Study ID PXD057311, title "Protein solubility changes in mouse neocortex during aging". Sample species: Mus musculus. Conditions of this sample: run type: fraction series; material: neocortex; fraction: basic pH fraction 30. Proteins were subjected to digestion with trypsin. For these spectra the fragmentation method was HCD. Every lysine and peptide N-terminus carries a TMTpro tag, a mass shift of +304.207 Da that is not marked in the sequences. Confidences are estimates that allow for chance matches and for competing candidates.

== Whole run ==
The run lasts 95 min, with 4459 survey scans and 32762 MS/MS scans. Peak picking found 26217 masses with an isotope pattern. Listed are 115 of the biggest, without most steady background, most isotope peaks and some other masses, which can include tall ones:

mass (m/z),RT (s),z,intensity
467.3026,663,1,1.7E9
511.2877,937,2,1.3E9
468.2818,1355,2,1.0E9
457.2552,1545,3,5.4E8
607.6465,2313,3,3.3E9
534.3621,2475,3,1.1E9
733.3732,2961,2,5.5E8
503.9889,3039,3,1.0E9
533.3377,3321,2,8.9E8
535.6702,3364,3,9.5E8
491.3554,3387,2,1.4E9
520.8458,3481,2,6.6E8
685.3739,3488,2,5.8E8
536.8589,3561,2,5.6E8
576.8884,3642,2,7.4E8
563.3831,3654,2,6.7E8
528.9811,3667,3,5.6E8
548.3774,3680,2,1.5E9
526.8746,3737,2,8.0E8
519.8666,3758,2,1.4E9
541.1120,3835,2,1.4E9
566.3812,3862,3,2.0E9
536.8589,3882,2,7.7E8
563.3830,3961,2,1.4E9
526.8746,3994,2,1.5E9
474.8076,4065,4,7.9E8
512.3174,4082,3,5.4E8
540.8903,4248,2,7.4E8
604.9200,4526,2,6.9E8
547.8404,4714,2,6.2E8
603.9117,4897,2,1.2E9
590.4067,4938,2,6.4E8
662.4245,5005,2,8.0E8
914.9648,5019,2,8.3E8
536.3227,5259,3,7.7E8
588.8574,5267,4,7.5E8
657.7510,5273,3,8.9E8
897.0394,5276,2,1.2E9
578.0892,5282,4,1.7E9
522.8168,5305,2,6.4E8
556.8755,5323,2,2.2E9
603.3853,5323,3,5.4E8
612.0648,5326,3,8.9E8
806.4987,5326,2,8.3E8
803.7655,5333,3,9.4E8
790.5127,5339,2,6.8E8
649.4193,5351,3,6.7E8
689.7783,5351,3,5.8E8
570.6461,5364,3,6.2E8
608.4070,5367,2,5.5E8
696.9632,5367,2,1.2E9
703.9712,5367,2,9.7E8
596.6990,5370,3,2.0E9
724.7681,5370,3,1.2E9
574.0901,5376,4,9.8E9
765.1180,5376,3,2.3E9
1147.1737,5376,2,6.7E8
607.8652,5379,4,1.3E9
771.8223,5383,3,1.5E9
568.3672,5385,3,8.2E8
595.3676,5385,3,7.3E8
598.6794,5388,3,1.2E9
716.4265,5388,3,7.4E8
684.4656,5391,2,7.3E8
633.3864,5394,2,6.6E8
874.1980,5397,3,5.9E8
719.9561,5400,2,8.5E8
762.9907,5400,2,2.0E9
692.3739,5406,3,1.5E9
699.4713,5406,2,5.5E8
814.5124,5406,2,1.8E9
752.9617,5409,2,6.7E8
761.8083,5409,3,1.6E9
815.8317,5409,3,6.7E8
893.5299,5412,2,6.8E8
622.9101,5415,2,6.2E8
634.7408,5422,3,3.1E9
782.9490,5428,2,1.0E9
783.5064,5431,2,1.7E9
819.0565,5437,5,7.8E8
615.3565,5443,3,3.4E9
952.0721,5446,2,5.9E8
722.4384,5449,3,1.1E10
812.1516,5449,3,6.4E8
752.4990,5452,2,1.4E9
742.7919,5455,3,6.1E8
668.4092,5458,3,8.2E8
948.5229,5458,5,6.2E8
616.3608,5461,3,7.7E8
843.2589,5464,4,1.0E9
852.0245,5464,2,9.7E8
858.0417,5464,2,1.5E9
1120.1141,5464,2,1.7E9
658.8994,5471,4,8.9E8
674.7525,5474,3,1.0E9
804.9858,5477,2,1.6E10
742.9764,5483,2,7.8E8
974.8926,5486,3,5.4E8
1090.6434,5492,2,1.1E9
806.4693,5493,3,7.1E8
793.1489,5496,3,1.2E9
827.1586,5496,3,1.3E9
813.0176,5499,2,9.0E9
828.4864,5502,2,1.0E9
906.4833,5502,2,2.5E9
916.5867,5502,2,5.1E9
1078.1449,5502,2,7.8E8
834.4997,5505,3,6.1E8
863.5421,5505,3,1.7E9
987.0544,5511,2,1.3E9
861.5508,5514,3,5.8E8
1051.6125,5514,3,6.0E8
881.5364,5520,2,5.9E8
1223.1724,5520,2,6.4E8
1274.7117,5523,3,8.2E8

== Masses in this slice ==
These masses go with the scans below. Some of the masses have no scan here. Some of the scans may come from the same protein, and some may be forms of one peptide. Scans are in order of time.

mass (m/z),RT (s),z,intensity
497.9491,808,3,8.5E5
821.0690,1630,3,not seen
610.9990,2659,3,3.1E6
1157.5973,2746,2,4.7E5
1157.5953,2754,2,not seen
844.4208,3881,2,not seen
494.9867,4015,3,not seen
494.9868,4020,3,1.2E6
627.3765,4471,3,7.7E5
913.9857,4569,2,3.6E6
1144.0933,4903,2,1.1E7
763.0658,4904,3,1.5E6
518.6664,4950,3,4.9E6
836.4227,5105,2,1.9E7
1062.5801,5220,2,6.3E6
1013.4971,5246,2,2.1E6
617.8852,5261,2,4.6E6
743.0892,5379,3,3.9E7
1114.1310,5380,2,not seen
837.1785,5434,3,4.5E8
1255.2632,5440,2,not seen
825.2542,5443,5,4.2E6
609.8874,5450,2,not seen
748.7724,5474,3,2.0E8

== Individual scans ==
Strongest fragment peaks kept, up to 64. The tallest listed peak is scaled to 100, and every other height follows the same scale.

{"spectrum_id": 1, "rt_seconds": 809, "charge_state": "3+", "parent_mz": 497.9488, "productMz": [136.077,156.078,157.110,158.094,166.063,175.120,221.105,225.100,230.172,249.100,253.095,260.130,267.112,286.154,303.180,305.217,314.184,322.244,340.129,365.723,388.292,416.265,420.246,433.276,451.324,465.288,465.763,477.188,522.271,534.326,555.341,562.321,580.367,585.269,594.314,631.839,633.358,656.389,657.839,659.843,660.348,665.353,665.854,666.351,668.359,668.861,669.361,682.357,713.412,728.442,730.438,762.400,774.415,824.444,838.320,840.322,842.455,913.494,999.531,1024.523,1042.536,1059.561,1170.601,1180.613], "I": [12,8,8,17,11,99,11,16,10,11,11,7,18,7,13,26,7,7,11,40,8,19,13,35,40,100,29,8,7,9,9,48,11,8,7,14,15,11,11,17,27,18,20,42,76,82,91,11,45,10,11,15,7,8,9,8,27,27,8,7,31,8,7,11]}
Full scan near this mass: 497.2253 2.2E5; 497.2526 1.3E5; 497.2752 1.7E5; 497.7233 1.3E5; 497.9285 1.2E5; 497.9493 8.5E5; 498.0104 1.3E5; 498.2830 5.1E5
Possible sequences:
  QEAEGTRLQR (confident)
Source protein: Amphiphysin (Amph, Q7TQF7)
Matched peaks:
mz,ion
157.110,y(1)-18
158.094,y(1)-17
175.120,y(1)
286.154,y(2)-17
303.180,y(2)
305.217,tag ion
365.723,y(6)(2+)
416.265,y(3)
433.276,b(1)
465.763,y(8)(2+)
534.326,a(2)
555.341,y(4)-17
562.321,b(2)
633.358,b(3)
656.389,y(5)-17
713.412,y(6)-17
730.438,y(6)
762.400,b(4)
842.455,y(7)-17
913.494,y(8)-17
1042.536,y(9)-17
1059.561,y(9)

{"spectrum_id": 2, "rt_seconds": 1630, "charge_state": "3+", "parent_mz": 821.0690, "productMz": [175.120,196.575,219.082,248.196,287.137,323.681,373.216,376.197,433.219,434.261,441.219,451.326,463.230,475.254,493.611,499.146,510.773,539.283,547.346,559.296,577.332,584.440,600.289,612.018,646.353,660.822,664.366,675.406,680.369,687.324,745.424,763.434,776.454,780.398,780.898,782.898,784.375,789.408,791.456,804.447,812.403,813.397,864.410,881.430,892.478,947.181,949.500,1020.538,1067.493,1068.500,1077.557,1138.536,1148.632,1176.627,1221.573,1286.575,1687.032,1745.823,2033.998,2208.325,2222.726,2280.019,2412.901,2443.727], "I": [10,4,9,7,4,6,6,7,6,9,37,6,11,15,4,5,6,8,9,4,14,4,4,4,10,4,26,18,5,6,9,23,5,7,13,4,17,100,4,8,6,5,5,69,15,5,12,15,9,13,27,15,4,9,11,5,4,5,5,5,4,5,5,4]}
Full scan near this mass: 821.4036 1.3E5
Possible sequences:
  GSQSVEGAGVM[Oxidation]AGEPPSHSSGGR (confident)
Source protein: WASH complex subunit 2 (Washc2, Q6PGL7)
Matched peaks:
mz,ion
175.120,y(1)
219.082,int. M[Oxidation]A
376.197,y(4)
441.219,y(9)(2+)
463.230,y(5)
577.332,b(3)
600.289,y(6)
646.353,b(4)-18
664.366,b(4)
687.324,y(7)
745.424,b(5)-18
763.434,b(5)
784.375,y(8)
864.410,y(9)-17
881.430,y(9)
892.478,b(6)
949.500,b(7)
1020.538,b(8)
1067.493,y(11)
1077.557,b(9)
1138.536,y(12)
1148.632,a(10)
1176.627,b(10)
1221.573,y(13)-64

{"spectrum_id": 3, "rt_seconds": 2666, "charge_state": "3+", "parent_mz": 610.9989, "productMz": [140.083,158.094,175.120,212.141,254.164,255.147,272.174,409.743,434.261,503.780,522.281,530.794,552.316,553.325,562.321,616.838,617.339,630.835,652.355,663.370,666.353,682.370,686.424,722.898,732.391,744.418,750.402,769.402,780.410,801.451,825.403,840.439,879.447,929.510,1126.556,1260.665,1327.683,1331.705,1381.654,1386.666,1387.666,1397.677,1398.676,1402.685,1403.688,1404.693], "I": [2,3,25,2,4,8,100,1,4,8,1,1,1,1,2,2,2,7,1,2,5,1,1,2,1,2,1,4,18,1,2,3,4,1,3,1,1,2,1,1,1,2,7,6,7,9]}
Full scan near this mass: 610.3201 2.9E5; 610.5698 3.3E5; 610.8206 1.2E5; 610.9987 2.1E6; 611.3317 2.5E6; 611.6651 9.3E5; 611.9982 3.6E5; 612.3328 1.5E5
Possible sequences:
  ELRDQNAEALDPR (confident)
Source protein: Ankyrin repeat domain-containing protein 13A (Ankrd13a, Q80UP5)
Matched peaks:
mz,ion
158.094,y(1)-17
175.120,y(1)
254.164,y(2)-18
255.147,y(2)-17
272.174,y(2)
409.743,b(4)(2+)
434.261,b(1)
522.281,b(6)-17(2+)
530.794,b(6)(2+)
630.835,b(8)(2+)
666.353,b(9)(2+)
686.424,b(3)-17
722.898,b(10)(2+)
780.410,b(11)(2+)
801.451,b(4)-17
929.510,b(5)-17
1260.665,b(8)
1331.705,b(9)

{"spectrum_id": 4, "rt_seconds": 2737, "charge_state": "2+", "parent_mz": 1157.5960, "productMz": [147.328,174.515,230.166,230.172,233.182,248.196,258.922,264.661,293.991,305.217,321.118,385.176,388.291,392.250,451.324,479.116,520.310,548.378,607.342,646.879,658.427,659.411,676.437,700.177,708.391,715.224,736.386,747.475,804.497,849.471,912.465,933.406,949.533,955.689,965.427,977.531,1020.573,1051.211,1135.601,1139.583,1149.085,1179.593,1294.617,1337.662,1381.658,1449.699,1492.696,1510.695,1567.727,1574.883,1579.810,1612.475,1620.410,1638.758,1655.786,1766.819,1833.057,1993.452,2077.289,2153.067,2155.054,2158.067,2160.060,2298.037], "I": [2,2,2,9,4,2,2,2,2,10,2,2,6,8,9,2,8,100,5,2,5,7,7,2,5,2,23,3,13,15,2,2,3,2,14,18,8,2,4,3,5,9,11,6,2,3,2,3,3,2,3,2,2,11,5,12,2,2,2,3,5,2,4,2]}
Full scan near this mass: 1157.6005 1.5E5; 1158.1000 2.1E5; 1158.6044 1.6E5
Possible sequences:
  SQSELQSDDSEGAQPK (confident)
Source protein: Protein unc-13 homolog C (Unc13c, Q8K0T7)
Matched peaks:
mz,ion
305.217,tag ion
392.250,b(1)
451.324,y(1)
520.310,b(2)
548.378,y(2)
607.342,b(3)
658.427,y(3)-18
659.411,y(3)-17
676.437,y(3)
708.391,a(4)
736.386,b(4)
747.475,y(4)
804.497,y(5)
849.471,b(5)
949.533,a(6)
977.531,b(6)
1020.573,y(7)
1135.601,y(8)
1149.085,precursor-17(2+)
1179.593,b(8)
1294.617,b(9)
1337.662,y(10)
1381.658,b(10)
1492.696,b(11)-18
1510.695,b(11)
1567.727,b(12)
1638.758,b(13)
1766.819,b(14)

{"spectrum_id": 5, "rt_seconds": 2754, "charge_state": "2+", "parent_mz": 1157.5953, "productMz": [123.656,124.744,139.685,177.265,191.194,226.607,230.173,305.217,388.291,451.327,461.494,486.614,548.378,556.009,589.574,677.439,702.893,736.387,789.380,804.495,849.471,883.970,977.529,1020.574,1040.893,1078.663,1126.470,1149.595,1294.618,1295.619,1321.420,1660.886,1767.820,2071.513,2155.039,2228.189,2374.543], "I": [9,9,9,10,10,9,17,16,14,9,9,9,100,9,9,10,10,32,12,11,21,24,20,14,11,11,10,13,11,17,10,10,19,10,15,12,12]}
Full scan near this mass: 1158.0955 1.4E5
Same precursor as scan 4 and at about the same time. The peaks in common include scan 4's b(4), b(5), b(6), b(9), y(1), y(2), y(5) and y(7).
Possible sequences:
  SQSELQSDDSEGAQPK (fairly confident)
Source protein: Protein unc-13 homolog C (Unc13c, Q8K0T7)
Matched peaks:
mz,ion
305.217,tag ion
451.327,y(1)
548.378,y(2)
736.387,b(4)
804.495,y(5)
849.471,b(5)
977.529,b(6)
1020.574,y(7)
1294.618,b(9)

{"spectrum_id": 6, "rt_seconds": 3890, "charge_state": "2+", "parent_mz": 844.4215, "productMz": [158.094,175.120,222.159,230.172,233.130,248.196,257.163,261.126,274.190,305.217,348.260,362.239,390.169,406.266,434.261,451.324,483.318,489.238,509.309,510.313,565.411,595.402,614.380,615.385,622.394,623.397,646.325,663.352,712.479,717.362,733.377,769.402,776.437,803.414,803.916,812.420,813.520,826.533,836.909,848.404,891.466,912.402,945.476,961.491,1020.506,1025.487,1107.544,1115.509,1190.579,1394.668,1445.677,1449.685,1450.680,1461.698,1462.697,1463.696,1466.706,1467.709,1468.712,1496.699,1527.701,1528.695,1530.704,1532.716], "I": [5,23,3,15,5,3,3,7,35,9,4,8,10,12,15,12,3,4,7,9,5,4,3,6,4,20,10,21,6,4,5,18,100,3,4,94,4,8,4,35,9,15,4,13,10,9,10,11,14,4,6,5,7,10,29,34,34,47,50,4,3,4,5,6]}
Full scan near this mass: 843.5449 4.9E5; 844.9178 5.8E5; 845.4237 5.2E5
Possible sequences:
  EM[Oxidation]SEDLPYEVR (confident)
Source protein: Aspartoacylase (Aspa, Q8R3P0)
Matched peaks:
mz,ion
158.094,y(1)-17
175.120,y(1)
257.163,y(2)-17
274.190,y(2)
305.217,tag ion
390.169,int. PYE
406.266,a(1)
434.261,b(1)
489.238,int. DLPY
646.325,y(5)-17
663.352,y(5)
733.377,b(4)-64
776.437,y(6)
812.420,precursor-64(2+)
848.404,b(5)-64
891.466,y(7)
912.402,b(5)
961.491,b(6)-64
1020.506,y(8)
1025.487,b(6)
1107.544,y(9)
1190.579,y(10)-64

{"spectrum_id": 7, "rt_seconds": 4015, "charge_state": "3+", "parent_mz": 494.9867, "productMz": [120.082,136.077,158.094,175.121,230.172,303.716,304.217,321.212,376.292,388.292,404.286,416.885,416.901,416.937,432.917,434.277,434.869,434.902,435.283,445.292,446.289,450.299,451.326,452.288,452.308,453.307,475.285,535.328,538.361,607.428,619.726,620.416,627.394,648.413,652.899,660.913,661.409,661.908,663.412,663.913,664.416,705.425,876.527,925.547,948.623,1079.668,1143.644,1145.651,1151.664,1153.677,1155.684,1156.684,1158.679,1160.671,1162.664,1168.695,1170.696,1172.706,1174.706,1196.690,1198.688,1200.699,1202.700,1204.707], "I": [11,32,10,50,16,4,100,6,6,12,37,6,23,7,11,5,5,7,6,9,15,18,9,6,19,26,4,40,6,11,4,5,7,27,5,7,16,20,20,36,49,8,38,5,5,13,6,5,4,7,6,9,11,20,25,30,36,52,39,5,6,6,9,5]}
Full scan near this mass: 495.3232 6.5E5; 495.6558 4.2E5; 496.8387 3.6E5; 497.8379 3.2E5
Possible sequences:
  VMIIDKR (fairly confident)
Source protein: N-acetylglucosaminyl-phosphatidylinositol de-N-acetylase (Pigl, Q5SX19)
Matched peaks:
mz,ion
158.094,y(1)-17
175.121,y(1)
304.217,y(2)(2+)
376.292,a(1)
404.286,b(1)
535.328,b(2)
607.428,y(2)
620.416,a(3)
648.413,b(3)
705.425,y(3)-17
876.527,b(5)
948.623,y(5)
1079.668,y(6)

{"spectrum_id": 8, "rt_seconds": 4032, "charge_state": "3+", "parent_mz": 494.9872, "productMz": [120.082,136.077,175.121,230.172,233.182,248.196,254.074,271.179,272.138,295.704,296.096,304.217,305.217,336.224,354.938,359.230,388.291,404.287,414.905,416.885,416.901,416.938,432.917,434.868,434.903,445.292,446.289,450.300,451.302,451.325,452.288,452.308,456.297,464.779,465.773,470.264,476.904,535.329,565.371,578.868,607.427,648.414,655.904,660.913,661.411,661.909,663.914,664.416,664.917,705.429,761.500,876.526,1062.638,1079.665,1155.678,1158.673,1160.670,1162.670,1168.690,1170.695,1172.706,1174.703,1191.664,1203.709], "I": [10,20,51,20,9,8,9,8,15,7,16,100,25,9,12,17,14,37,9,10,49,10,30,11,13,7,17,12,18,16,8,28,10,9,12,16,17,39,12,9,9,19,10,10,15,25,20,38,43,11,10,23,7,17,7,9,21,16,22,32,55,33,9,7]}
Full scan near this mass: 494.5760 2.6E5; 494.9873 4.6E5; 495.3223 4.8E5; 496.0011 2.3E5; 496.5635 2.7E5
Same precursor as scan 7 and at about the same time. Shared peaks include that scan's b(1), b(2), b(3), b(5), y(1), y(2), y(2)(2+) and y(6).
Possible sequences:
  VMIIDKR (confident)
Source protein: N-acetylglucosaminyl-phosphatidylinositol de-N-acetylase (Pigl, Q5SX19)
Matched peaks:
mz,ion
175.121,y(1)
295.704,y(2)-17(2+)
304.217,y(2)(2+)
305.217,tag ion
404.287,b(1)
535.329,b(2)
607.427,y(2)
648.414,b(3)
705.429,y(3)-17
761.500,b(4)
876.526,b(5)
1062.638,y(6)-17
1079.665,y(6)

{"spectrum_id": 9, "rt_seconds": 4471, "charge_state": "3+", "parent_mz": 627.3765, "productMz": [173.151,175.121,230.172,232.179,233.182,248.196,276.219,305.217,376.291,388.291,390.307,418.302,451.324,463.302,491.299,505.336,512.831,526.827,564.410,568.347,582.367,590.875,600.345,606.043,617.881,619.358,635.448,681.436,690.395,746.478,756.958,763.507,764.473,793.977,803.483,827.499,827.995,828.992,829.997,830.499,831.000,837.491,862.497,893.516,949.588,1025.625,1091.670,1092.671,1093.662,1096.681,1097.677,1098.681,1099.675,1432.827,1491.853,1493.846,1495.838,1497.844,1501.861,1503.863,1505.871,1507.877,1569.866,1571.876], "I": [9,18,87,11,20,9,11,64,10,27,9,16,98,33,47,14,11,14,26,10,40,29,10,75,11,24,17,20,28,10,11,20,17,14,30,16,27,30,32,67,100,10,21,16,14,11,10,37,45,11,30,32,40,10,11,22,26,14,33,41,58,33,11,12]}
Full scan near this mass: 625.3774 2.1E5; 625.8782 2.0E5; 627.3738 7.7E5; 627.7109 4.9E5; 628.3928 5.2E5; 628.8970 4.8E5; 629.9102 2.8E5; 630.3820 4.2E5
Possible sequences:
  WKEM[Oxidation]VMK (confident)
Source protein: Inorganic pyrophosphatase 2, mitochondrial (Ppa2, Q91VM9)
Matched peaks:
mz,ion
305.217,tag ion
451.324,y(1)
463.302,a(1)
491.299,b(1)
526.827,b(3)(2+)
582.367,y(2)
600.345,b(4)(2+)
606.043,precursor-64(3+)
681.436,y(3)
764.473,y(4)-64
893.516,y(5)-64

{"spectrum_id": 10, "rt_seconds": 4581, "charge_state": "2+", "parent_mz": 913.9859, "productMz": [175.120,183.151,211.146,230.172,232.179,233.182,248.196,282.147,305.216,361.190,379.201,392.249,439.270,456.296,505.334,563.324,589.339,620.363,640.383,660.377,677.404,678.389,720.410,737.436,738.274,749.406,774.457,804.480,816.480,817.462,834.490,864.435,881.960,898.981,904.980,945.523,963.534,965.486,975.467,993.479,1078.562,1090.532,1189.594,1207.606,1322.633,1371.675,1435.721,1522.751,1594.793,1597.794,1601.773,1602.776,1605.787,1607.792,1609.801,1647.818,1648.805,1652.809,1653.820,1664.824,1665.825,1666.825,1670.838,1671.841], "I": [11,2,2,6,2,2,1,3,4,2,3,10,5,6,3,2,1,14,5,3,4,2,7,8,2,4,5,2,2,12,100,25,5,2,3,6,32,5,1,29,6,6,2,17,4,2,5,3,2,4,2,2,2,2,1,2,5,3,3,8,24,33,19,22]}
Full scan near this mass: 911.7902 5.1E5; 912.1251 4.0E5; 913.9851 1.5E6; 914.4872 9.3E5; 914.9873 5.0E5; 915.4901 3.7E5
Possible sequences:
  SLDEDEPPPSPLAR (confident)
Source protein: Sterile alpha motif domain-containing protein 14 (Samd14, Q8K070)
Matched peaks:
mz,ion
175.120,y(1)
183.151,int. PL-28
211.146,int. PL
282.147,int. PPS
305.216,tag ion
379.201,int. PPPS
392.249,b(1)
439.270,y(4)-17
456.296,y(4)
505.334,b(2)
563.324,int. PPSPLA
589.339,int. PPPSPL
620.363,b(3)
640.383,y(6)
720.410,y(7)-17
737.436,y(7)
749.406,b(4)
816.480,y(8)-18
817.462,y(8)-17
834.490,y(8)
864.435,b(5)
904.980,precursor-18(2+)
945.523,y(9)-18
963.534,y(9)
965.486,a(6)
975.467,b(6)-18
993.479,b(6)
1078.562,y(10)
1090.532,b(7)
1189.594,y(11)-18
1207.606,y(11)
1322.633,y(12)
1371.675,b(10)
1435.721,y(13)

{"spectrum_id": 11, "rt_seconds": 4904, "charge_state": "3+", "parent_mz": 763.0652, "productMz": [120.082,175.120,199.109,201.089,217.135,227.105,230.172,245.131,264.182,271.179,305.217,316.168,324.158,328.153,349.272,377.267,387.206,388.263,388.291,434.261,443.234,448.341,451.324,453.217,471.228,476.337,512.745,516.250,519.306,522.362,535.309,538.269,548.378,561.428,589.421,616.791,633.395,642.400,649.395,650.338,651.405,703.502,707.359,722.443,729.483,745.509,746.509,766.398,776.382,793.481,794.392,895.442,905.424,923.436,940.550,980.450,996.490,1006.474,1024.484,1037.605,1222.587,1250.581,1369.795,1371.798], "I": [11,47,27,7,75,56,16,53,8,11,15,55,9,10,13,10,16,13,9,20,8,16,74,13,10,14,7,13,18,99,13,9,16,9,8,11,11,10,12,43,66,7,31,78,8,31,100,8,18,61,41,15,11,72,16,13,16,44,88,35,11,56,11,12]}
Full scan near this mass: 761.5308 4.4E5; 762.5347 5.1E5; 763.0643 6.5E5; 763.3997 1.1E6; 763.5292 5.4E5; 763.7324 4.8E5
Possible sequences:
  ETDGSETPEPFAAEAK (confident)
Source protein: Staphylococcal nuclease domain-containing protein 1 (Snd1, Q78PY7)
Matched peaks:
mz,ion
120.082,F immonium
199.109,int. TP
201.089,int. AE
217.135,int. PF-28
227.105,int. PE
245.131,int. PF
305.217,tag ion
316.168,int. PFA
324.158,int. PEP
328.153,int. ETP
387.206,int. PFAA
434.261,b(1)
451.324,y(1)
471.228,int. PEPF
516.250,int. PFAAE
519.306,y(7)(2+)
522.362,y(2)
535.309,b(2)
633.395,y(3)-18
650.338,b(3)
651.405,y(3)
707.359,b(4)
722.443,y(4)
766.398,a(5)
776.382,b(5)-18
793.481,y(5)
794.392,b(5)
895.442,a(6)
905.424,b(6)-18
923.436,b(6)
940.550,y(6)
996.490,a(7)
1006.474,b(7)-18
1024.484,b(7)
1037.605,y(7)
1222.587,a(9)
1250.581,b(9)

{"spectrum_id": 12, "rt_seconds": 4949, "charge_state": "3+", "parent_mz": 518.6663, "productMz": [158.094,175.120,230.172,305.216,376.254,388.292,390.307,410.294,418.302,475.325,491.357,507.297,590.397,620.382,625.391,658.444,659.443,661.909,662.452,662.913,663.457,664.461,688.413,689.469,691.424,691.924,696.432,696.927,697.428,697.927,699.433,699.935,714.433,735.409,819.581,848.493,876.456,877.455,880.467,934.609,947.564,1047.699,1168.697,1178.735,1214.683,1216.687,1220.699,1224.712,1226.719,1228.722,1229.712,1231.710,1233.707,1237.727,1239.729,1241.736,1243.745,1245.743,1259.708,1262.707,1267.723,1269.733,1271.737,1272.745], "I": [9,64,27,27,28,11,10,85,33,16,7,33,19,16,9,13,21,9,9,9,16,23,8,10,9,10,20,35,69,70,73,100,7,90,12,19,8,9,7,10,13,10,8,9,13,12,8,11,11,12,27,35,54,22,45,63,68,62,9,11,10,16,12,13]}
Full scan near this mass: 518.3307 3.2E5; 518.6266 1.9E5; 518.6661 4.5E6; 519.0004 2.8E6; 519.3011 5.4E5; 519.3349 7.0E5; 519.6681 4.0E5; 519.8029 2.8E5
Possible sequences:
  AMLDIVKR (confident)
Source protein: Metabotropic glutamate receptor 1 (Grm1, P97772)
Matched peaks:
mz,ion
158.094,y(1)-17
175.120,y(1)
305.216,tag ion
376.254,b(1)
410.294,y(4)(2+)
507.297,b(2)
590.397,y(2)-17
620.382,b(3)
689.469,y(3)-17
735.409,b(4)
819.581,y(4)
848.493,b(5)
934.609,y(5)
947.564,b(6)
1047.699,y(6)
1178.735,y(7)

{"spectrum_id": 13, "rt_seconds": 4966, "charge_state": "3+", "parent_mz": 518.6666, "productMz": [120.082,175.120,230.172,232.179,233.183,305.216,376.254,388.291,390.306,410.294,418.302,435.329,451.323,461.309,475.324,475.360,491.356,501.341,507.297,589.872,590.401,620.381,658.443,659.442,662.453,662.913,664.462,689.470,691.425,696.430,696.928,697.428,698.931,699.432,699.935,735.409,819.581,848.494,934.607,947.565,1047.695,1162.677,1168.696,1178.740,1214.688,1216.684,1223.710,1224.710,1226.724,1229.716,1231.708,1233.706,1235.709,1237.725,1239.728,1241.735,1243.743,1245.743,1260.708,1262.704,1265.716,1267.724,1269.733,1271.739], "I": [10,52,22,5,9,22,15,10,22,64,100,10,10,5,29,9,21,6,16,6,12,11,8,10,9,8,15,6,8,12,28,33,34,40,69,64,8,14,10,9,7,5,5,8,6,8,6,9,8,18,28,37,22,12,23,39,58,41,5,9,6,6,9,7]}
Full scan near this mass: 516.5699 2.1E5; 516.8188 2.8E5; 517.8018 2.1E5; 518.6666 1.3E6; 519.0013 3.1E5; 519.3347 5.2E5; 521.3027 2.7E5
The same precursor as scan 12 and at about the same time. Recurring here: scan 12's b(5), b(6), y(1), y(4), y(4)(2+), y(5), y(6) and y(7).
Possible sequences:
  AMLDIVKR (confident)
Source protein: Metabotropic glutamate receptor 1 (Grm1, P97772)
Matched peaks:
mz,ion
175.120,y(1)
305.216,tag ion
376.254,b(1)
410.294,y(4)(2+)
507.297,b(2)
589.872,y(7)(2+)
590.401,y(2)-17
620.381,b(3)
689.470,y(3)-17
735.409,b(4)
819.581,y(4)
848.494,b(5)
934.607,y(5)
947.565,b(6)
1047.695,y(6)
1178.740,y(7)

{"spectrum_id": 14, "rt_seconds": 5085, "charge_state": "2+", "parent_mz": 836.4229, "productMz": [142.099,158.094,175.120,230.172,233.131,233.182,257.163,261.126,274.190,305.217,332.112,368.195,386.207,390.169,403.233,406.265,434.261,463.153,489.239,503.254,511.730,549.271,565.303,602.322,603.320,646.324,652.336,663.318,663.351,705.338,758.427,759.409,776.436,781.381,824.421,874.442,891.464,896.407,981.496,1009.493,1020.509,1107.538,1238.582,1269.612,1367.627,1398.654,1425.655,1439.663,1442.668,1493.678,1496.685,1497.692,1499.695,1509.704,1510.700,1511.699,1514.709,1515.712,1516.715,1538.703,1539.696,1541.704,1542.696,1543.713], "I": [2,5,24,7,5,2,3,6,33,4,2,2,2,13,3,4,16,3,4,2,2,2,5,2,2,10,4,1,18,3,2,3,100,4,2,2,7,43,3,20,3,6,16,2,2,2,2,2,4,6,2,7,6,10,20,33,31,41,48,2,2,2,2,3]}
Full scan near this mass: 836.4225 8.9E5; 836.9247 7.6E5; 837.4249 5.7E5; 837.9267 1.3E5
Compared with scan 6, this peptide measures about 16.00 Da lighter. Shared peaks include that scan's b(1), y(1), y(2), y(5), y(6), y(7), y(8) and y(9). Shifted by that mass: scan 6's b(5) to 896.407, b(6) to 1009.493.
Possible sequences:
  EMSEDLPYEVR (confident)
Source protein: Aspartoacylase (Aspa, Q8R3P0)
Matched peaks:
mz,ion
158.094,y(1)-17
175.120,y(1)
233.131,int. PY-28
257.163,y(2)-17
261.126,int. PY
274.190,y(2)
305.217,tag ion
332.112,int. SED
386.207,y(3)-17
390.169,int. PYE
403.233,y(3)
406.265,a(1)
434.261,b(1)
463.153,int. MSED
489.239,int. DLPY
503.254,int. LPYE
549.271,y(4)-17
565.303,b(2)
646.324,y(5)-17
652.336,b(3)
663.351,y(5)
758.427,y(6)-18
759.409,y(6)-17
776.436,y(6)
781.381,b(4)
874.442,y(7)-17
891.464,y(7)
896.407,b(5)
981.496,a(6)
1009.493,b(6)
1020.509,y(8)
1107.538,y(9)
1238.582,y(10)
1269.612,b(8)
1398.654,b(9)

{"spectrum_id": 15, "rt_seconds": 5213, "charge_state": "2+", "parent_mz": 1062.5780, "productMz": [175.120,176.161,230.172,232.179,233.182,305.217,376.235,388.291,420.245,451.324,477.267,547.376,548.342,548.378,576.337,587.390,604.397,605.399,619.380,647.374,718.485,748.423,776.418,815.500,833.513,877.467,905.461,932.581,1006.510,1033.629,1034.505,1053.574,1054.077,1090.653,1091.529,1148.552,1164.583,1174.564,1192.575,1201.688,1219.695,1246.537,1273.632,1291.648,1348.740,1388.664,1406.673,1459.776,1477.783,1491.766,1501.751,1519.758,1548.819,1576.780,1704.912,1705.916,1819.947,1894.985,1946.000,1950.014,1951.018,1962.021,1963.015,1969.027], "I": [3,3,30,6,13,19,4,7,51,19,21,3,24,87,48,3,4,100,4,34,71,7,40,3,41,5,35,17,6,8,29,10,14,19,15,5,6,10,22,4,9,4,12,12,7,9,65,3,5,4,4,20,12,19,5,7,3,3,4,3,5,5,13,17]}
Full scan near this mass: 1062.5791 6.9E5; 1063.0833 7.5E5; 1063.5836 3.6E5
Possible sequences:
  DGVAEEEGTVDLGPK (confident)
Source protein: Liprin-alpha 4 (Ppfia4, B8QI36)
Matched peaks:
mz,ion
305.217,tag ion
420.245,b(1)
451.324,y(1)
477.267,b(2)
548.342,a(3)
548.378,y(2)
576.337,b(3)
587.390,y(3)-18
605.399,y(3)
619.380,a(4)
647.374,b(4)
718.485,y(4)
748.423,a(5)
776.418,b(5)
815.500,y(5)-18
833.513,y(5)
877.467,a(6)
905.461,b(6)
932.581,y(6)
1006.510,a(7)
1033.629,y(7)
1034.505,b(7)
1053.574,precursor-18(2+)
1054.077,precursor-18(2+)+i
1090.653,y(8)
1091.529,b(8)
1164.583,a(9)
1174.564,b(9)-18
1192.575,b(9)
1201.688,y(9)-18
1219.695,y(9)
1273.632,b(10)-18
1291.648,b(10)
1348.740,y(10)
1388.664,b(11)-18
1406.673,b(11)
1459.776,y(11)-18
1477.783,y(11)
1491.766,a(12)
1501.751,b(12)-18
1519.758,b(12)
1548.819,y(12)
1576.780,b(13)
1704.912,y(14)
1705.916,y(14)+i

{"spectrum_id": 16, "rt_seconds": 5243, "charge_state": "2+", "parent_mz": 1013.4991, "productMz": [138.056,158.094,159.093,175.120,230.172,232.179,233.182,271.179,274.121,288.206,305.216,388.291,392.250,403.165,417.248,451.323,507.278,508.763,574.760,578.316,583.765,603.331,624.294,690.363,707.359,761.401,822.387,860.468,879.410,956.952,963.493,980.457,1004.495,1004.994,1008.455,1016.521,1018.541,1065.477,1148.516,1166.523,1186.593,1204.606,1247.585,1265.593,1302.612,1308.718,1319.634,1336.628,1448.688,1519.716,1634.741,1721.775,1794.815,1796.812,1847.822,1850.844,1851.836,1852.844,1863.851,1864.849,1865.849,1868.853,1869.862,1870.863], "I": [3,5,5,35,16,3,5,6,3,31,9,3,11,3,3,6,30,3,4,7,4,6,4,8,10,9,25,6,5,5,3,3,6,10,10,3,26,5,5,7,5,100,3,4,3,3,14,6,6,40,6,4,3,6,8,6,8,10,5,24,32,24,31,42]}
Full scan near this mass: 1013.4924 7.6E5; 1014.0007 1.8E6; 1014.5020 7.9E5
Possible sequences:
  SDAEDGEGTVASWELR (confident)
Source protein: SWI/SNF-related matrix-associated actin-dependent regulator of chromatin subfamily D member 1 (Smarcd1, Q61466)
Matched peaks:
mz,ion
158.094,y(1)-17
159.093,W immonium
175.120,y(1)
271.179,y(2)-17
274.121,int. SW
288.206,y(2)
305.216,tag ion
392.250,b(1)
403.165,int. SWE
417.248,y(3)
507.278,b(2)
578.316,b(3)
603.331,y(4)
690.363,y(5)
707.359,b(4)
761.401,y(6)
822.387,b(5)
860.468,y(7)
879.410,b(6)
980.457,a(7)
1004.495,precursor-18(2+)
1004.994,precursor-18(2+)+i
1008.455,b(7)
1018.541,y(9)
1065.477,b(8)
1148.516,b(9)-18
1166.523,b(9)
1186.593,y(11)-18
1204.606,y(11)
1247.585,b(10)-18
1265.593,b(10)
1302.612,y(12)-17
1319.634,y(12)
1336.628,b(11)
1448.688,y(13)
1519.716,y(14)
1634.741,y(15)

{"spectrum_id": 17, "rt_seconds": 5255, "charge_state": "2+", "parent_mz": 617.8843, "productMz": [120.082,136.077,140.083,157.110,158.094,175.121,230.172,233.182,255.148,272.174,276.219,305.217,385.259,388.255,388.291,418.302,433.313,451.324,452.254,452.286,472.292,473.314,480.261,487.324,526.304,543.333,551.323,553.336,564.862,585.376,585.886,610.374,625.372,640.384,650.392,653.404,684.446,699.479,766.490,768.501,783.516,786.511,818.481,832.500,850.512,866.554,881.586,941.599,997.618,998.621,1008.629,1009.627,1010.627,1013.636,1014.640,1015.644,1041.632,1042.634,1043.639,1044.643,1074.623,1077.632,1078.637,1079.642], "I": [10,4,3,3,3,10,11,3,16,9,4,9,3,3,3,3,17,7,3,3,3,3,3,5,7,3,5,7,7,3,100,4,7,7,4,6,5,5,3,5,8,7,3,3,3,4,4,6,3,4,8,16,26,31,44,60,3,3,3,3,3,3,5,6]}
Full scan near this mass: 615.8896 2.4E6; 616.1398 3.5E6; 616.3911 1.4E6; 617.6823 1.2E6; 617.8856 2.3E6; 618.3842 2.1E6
Possible sequences:
  M[Oxidation]VVLSLPR (fairly confident)
Source protein: Cytoplasmic dynein 1 heavy chain 1 (Dync1h1, Q9JHU4)
Matched peaks:
mz,ion
157.110,y(1)-18
158.094,y(1)-17
175.121,y(1)
255.148,y(2)-17
272.174,y(2)
305.217,tag ion
385.259,y(3)
452.254,b(1)
472.292,y(4)
487.324,b(2)-64
551.323,b(2)
585.376,y(5)
585.886,precursor-64(2+)
650.392,b(3)
684.446,y(6)
699.479,b(4)-64
766.490,y(7)-17
783.516,y(7)
786.511,b(5)-64
832.500,b(5)-18
850.512,b(5)
1042.634,b(7)-18
1043.639,b(7)-18+i
1044.643,b(7)-18+2i

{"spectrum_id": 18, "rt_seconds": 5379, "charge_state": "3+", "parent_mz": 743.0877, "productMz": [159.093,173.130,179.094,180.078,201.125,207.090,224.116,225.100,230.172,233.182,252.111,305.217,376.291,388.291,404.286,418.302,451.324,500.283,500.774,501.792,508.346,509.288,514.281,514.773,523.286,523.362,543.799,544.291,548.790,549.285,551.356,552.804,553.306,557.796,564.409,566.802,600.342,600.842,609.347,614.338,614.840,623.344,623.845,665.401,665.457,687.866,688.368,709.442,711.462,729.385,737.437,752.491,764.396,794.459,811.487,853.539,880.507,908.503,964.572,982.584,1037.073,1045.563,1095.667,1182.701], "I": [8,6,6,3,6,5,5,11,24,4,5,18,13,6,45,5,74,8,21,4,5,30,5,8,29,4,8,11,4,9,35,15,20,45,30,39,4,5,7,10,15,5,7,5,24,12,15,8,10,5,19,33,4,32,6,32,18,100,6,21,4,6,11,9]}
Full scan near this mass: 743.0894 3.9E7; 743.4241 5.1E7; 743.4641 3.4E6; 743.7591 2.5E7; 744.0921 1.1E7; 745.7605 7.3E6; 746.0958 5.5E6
Possible sequences:
  VFWGNHSLETSTIK (confident)
Source protein: RasGAP-activating-like protein 1 (Rasal1, Q9Z268)
Matched peaks:
mz,ion
159.093,W immonium
173.130,int. SL-28
201.125,int. SL
207.090,int. HS-18
224.116,int. NH-28
225.100,int. HS
252.111,int. NH
305.217,tag ion
376.291,a(1)
404.286,b(1)
451.324,y(1)
514.281,b(6)-18(2+)
514.773,b(6)-17(2+)
523.286,b(6)(2+)
523.362,a(2)
551.356,b(2)
557.796,b(7)-18(2+)
564.409,y(2)
566.802,b(7)(2+)
614.338,b(8)-18(2+)
623.344,b(8)(2+)
623.845,b(8)(2+)+i
665.457,y(3)
687.866,b(9)(2+)
688.368,b(9)(2+)+i
709.442,a(3)
729.385,b(10)-18(2+)
737.437,b(3)
752.491,y(4)
794.459,b(4)
853.539,y(5)
880.507,a(5)
908.503,b(5)
964.572,y(6)-18
982.584,y(6)
1045.563,b(6)
1095.667,y(7)
1182.701,y(8)

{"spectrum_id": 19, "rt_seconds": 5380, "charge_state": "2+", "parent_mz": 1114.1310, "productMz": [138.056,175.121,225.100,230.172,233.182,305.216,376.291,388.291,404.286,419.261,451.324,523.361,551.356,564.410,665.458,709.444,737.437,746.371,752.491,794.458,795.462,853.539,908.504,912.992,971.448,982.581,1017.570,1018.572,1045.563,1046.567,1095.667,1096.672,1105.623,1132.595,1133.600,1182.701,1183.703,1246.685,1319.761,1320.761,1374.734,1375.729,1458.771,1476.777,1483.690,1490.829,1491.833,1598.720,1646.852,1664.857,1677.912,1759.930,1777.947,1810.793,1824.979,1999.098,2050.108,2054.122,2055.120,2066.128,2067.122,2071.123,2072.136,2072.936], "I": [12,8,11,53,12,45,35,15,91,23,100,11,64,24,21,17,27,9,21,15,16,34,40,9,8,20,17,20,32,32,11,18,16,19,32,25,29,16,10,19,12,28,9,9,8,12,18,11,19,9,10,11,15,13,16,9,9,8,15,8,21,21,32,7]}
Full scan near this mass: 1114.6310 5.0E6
Same neutral mass as scan 18, at another charge and at about the same time. Recurring here: scan 18's y(1), y(2), y(3), y(4), y(5), y(6), y(7) and y(8).
Possible sequences:
  VFWGNHSLETSTIK (confident)
Source protein: RasGAP-activating-like protein 1 (Rasal1, Q9Z268)
Matched peaks:
mz,ion
225.100,int. HS
305.216,tag ion
376.291,a(1)
404.286,b(1)
451.324,y(1)
523.361,a(2)
551.356,b(2)
564.410,y(2)
665.458,y(3)
709.444,a(3)
737.437,b(3)
752.491,y(4)
794.458,b(4)
795.462,b(4)+i
853.539,y(5)
908.504,b(5)
982.581,y(6)
1017.570,a(6)
1018.572,a(6)+i
1045.563,b(6)
1046.567,b(6)+i
1095.667,y(7)
1105.623,precursor-17(2+)
1132.595,b(7)
1182.701,y(8)
1183.703,y(8)+i
1319.761,y(9)
1374.734,b(9)
1490.829,y(11)
1491.833,y(11)+i

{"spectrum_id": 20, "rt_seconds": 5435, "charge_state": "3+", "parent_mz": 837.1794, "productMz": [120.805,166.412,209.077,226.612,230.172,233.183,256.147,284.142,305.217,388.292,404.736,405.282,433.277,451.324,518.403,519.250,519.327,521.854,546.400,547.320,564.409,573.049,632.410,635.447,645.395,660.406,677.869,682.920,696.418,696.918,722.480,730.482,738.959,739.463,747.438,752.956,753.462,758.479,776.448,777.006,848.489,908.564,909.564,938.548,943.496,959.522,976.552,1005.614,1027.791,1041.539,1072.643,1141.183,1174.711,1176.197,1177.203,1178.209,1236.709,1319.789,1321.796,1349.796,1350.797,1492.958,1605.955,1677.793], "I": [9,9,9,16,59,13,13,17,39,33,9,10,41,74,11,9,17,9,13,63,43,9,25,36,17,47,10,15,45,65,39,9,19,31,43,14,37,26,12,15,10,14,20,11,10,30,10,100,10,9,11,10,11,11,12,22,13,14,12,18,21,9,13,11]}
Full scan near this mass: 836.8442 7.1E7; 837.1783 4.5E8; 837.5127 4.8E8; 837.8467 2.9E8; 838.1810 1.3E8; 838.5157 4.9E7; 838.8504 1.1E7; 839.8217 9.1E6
Possible sequences:
  QNISPDKIPWSALK (confident)
Source protein: Cytoplasmic dynein 1 heavy chain 1 (Dync1h1, Q9JHU4)
Matched peaks:
mz,ion
256.147,int. PW-28
284.142,int. PW
305.217,tag ion
405.282,a(1)
433.277,b(1)
451.324,y(1)
519.327,a(2)
546.400,y(2)-18
547.320,b(2)
564.409,y(2)
632.410,a(3)
635.447,y(3)
645.395,int. PDK
660.406,b(3)
696.418,b(7)(2+)
696.918,b(7)(2+)+i
722.480,y(4)
747.438,b(4)
752.956,b(8)(2+)
758.479,int. PDKI
908.564,y(5)
959.522,b(6)
1005.614,y(6)

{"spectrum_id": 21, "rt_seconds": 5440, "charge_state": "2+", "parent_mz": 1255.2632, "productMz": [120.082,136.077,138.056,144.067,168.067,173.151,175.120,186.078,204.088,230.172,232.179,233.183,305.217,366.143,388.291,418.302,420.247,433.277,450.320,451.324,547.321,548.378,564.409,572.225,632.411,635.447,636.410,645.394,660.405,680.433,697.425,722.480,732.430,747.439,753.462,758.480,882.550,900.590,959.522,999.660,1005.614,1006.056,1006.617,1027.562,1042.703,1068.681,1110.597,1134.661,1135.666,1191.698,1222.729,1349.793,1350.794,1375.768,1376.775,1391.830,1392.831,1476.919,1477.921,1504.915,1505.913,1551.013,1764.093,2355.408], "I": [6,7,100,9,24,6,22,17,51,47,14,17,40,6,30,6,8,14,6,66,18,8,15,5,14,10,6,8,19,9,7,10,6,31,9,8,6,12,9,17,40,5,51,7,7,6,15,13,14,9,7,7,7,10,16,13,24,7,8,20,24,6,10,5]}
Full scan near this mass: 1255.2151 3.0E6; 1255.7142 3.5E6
Same neutral mass as scan 20, in a different charge state and at about the same time. Shared peaks include that scan's b(3), b(4), b(6), y(1), y(2), y(3), y(4) and y(6).
Possible sequences:
  QNISPDKIPWSALK (confident)
Source protein: Cytoplasmic dynein 1 heavy chain 1 (Dync1h1, Q9JHU4)
Matched peaks:
mz,ion
305.217,tag ion
433.277,b(1)
451.324,y(1)
547.321,b(2)
564.409,y(2)
632.411,a(3)
635.447,y(3)
645.394,int. PDK
660.405,b(3)
722.480,y(4)
732.430,int. SPDK
747.439,b(4)
758.480,int. PDKI
959.522,b(6)
1005.614,y(6)
1391.830,b(7)
1476.919,a(8)
1477.921,a(8)+i
1504.915,b(8)
1505.913,b(8)+i
1551.013,y(8)

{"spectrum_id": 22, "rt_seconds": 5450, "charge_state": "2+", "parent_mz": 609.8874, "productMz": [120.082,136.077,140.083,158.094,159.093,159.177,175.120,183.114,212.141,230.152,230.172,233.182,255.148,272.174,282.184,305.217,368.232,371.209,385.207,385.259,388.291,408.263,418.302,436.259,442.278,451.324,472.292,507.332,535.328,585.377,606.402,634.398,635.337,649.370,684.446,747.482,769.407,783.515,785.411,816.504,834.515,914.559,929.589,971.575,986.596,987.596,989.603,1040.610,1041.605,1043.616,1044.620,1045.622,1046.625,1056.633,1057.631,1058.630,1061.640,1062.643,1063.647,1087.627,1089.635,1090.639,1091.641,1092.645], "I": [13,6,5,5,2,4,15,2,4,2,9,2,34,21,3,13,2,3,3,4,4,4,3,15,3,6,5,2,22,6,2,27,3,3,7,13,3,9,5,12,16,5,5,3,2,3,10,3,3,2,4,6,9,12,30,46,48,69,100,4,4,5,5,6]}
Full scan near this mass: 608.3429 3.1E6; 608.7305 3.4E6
Relative to scan 17, the neutral mass is about 15.99 Da lighter. The peaks in common include scan 17's y(1), y(2), y(3), y(4), y(5), y(6) and y(7). Moved by the same mass: scan 17's b(1) to 436.259, b(2) to 535.328, b(3) to 634.398, b(5) to 834.515.
Possible sequences:
  MVVLSLPR (confident)
Source protein: Cytoplasmic dynein 1 heavy chain 1 (Dync1h1, Q9JHU4)
Matched peaks:
mz,ion
158.094,y(1)-17
175.120,y(1)
255.148,y(2)-17
272.174,y(2)
305.217,tag ion
368.232,y(3)-17
385.259,y(3)
408.263,a(1)
436.259,b(1)
472.292,y(4)
507.332,a(2)
535.328,b(2)
585.377,y(5)
606.402,a(3)
634.398,b(3)
684.446,y(6)
747.482,b(4)
783.515,y(7)
816.504,b(5)-18
834.515,b(5)
929.589,b(6)-18

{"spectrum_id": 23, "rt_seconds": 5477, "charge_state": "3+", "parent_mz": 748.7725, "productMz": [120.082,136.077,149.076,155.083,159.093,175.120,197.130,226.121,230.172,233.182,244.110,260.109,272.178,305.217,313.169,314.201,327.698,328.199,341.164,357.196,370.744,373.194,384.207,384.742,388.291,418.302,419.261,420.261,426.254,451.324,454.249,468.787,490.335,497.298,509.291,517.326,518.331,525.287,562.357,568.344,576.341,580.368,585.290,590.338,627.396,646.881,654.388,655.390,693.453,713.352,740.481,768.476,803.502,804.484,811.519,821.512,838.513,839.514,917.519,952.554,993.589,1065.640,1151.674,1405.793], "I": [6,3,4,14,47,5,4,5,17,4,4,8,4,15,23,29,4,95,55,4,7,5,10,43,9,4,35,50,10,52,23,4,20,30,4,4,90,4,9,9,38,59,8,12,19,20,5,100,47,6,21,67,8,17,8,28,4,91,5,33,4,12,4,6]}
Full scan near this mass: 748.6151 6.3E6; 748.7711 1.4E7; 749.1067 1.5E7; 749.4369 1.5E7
Possible sequences:
  NVHLAPGWLMQLEK (confident)
Source protein: Cytoplasmic dynein 1 heavy chain 1 (Dync1h1, Q9JHU4)
Matched peaks:
mz,ion
155.083,int. PG
159.093,W immonium
226.121,int. APG
244.110,int. GW
260.109,int. MQ
305.217,tag ion
328.199,b(3)(2+)
341.164,int. PGW
357.196,int. GWL
373.194,int. LMQ
384.742,b(4)(2+)
419.261,b(1)
420.261,b(5)(2+)
451.324,y(1)
454.249,int. PGWL
468.787,b(6)(2+)
490.335,a(2)
497.298,b(7)(2+)
518.331,b(2)
562.357,y(2)-18
580.368,y(2)
585.290,int. PGWLM
590.338,b(8)(2+)
627.396,a(3)
646.881,b(9)(2+)
655.390,b(3)
693.453,y(3)
713.352,int. PGWLMQ
740.481,a(4)
768.476,b(4)
803.502,y(4)-18
804.484,y(4)-17
811.519,a(5)
821.512,y(4)
839.514,b(5)
952.554,y(5)
993.589,b(7)
1065.640,y(6)
1405.793,y(9)

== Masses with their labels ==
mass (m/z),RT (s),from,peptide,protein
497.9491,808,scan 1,QEAEGTRLQR,Amph
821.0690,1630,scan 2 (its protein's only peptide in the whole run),GSQSVEGAGVM[Oxidation]AGEPPSHSSGGR,Washc2 (rests on one peptide)
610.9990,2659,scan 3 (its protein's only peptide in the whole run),ELRDQNAEALDPR,Ankrd13a (rests on one peptide)
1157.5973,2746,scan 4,SQSELQSDDSEGAQPK,Unc13c
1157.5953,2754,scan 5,SQSELQSDDSEGAQPK,Unc13c
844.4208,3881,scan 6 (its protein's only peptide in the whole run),EM[Oxidation]SEDLPYEVR,Aspa (rests on one peptide)
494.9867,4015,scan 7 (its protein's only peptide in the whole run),VMIIDKR,Pigl (rests on one peptide)
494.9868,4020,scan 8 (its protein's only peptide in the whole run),VMIIDKR,Pigl (rests on one peptide)
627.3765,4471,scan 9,WKEM[Oxidation]VMK,Ppa2
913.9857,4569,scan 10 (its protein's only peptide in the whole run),SLDEDEPPPSPLAR,Samd14 (rests on one peptide)
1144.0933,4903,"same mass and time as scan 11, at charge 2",ETDGSETPEPFAAEAK,Snd1
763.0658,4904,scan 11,ETDGSETPEPFAAEAK,Snd1
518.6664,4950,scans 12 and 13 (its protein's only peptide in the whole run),AMLDIVKR,Grm1 (rests on one peptide)
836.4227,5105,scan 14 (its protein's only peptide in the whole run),EMSEDLPYEVR,Aspa (rests on one peptide)
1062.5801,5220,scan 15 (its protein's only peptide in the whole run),DGVAEEEGTVDLGPK,Ppfia4 (rests on one peptide)
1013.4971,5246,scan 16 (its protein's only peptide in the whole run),SDAEDGEGTVASWELR,Smarcd1 (rests on one peptide)
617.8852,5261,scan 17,M[Oxidation]VVLSLPR,Dync1h1
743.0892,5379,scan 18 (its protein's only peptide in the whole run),VFWGNHSLETSTIK,Rasal1 (rests on one peptide)
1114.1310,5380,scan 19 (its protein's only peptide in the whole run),VFWGNHSLETSTIK,Rasal1 (rests on one peptide)
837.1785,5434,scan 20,QNISPDKIPWSALK,Dync1h1
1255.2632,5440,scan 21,QNISPDKIPWSALK,Dync1h1
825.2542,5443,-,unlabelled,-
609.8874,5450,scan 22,MVVLSLPR,Dync1h1
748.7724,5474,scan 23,NVHLAPGWLMQLEK,Dync1h1

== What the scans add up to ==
- Scans 17, 20, 21, 22 and 23: 3 peptides of Cytoplasmic dynein 1 heavy chain 1 (Dync1h1, Q9JHU4). These scans cover residues 989-996, 4096-4109 and 4229-4242 of its 4644 residues.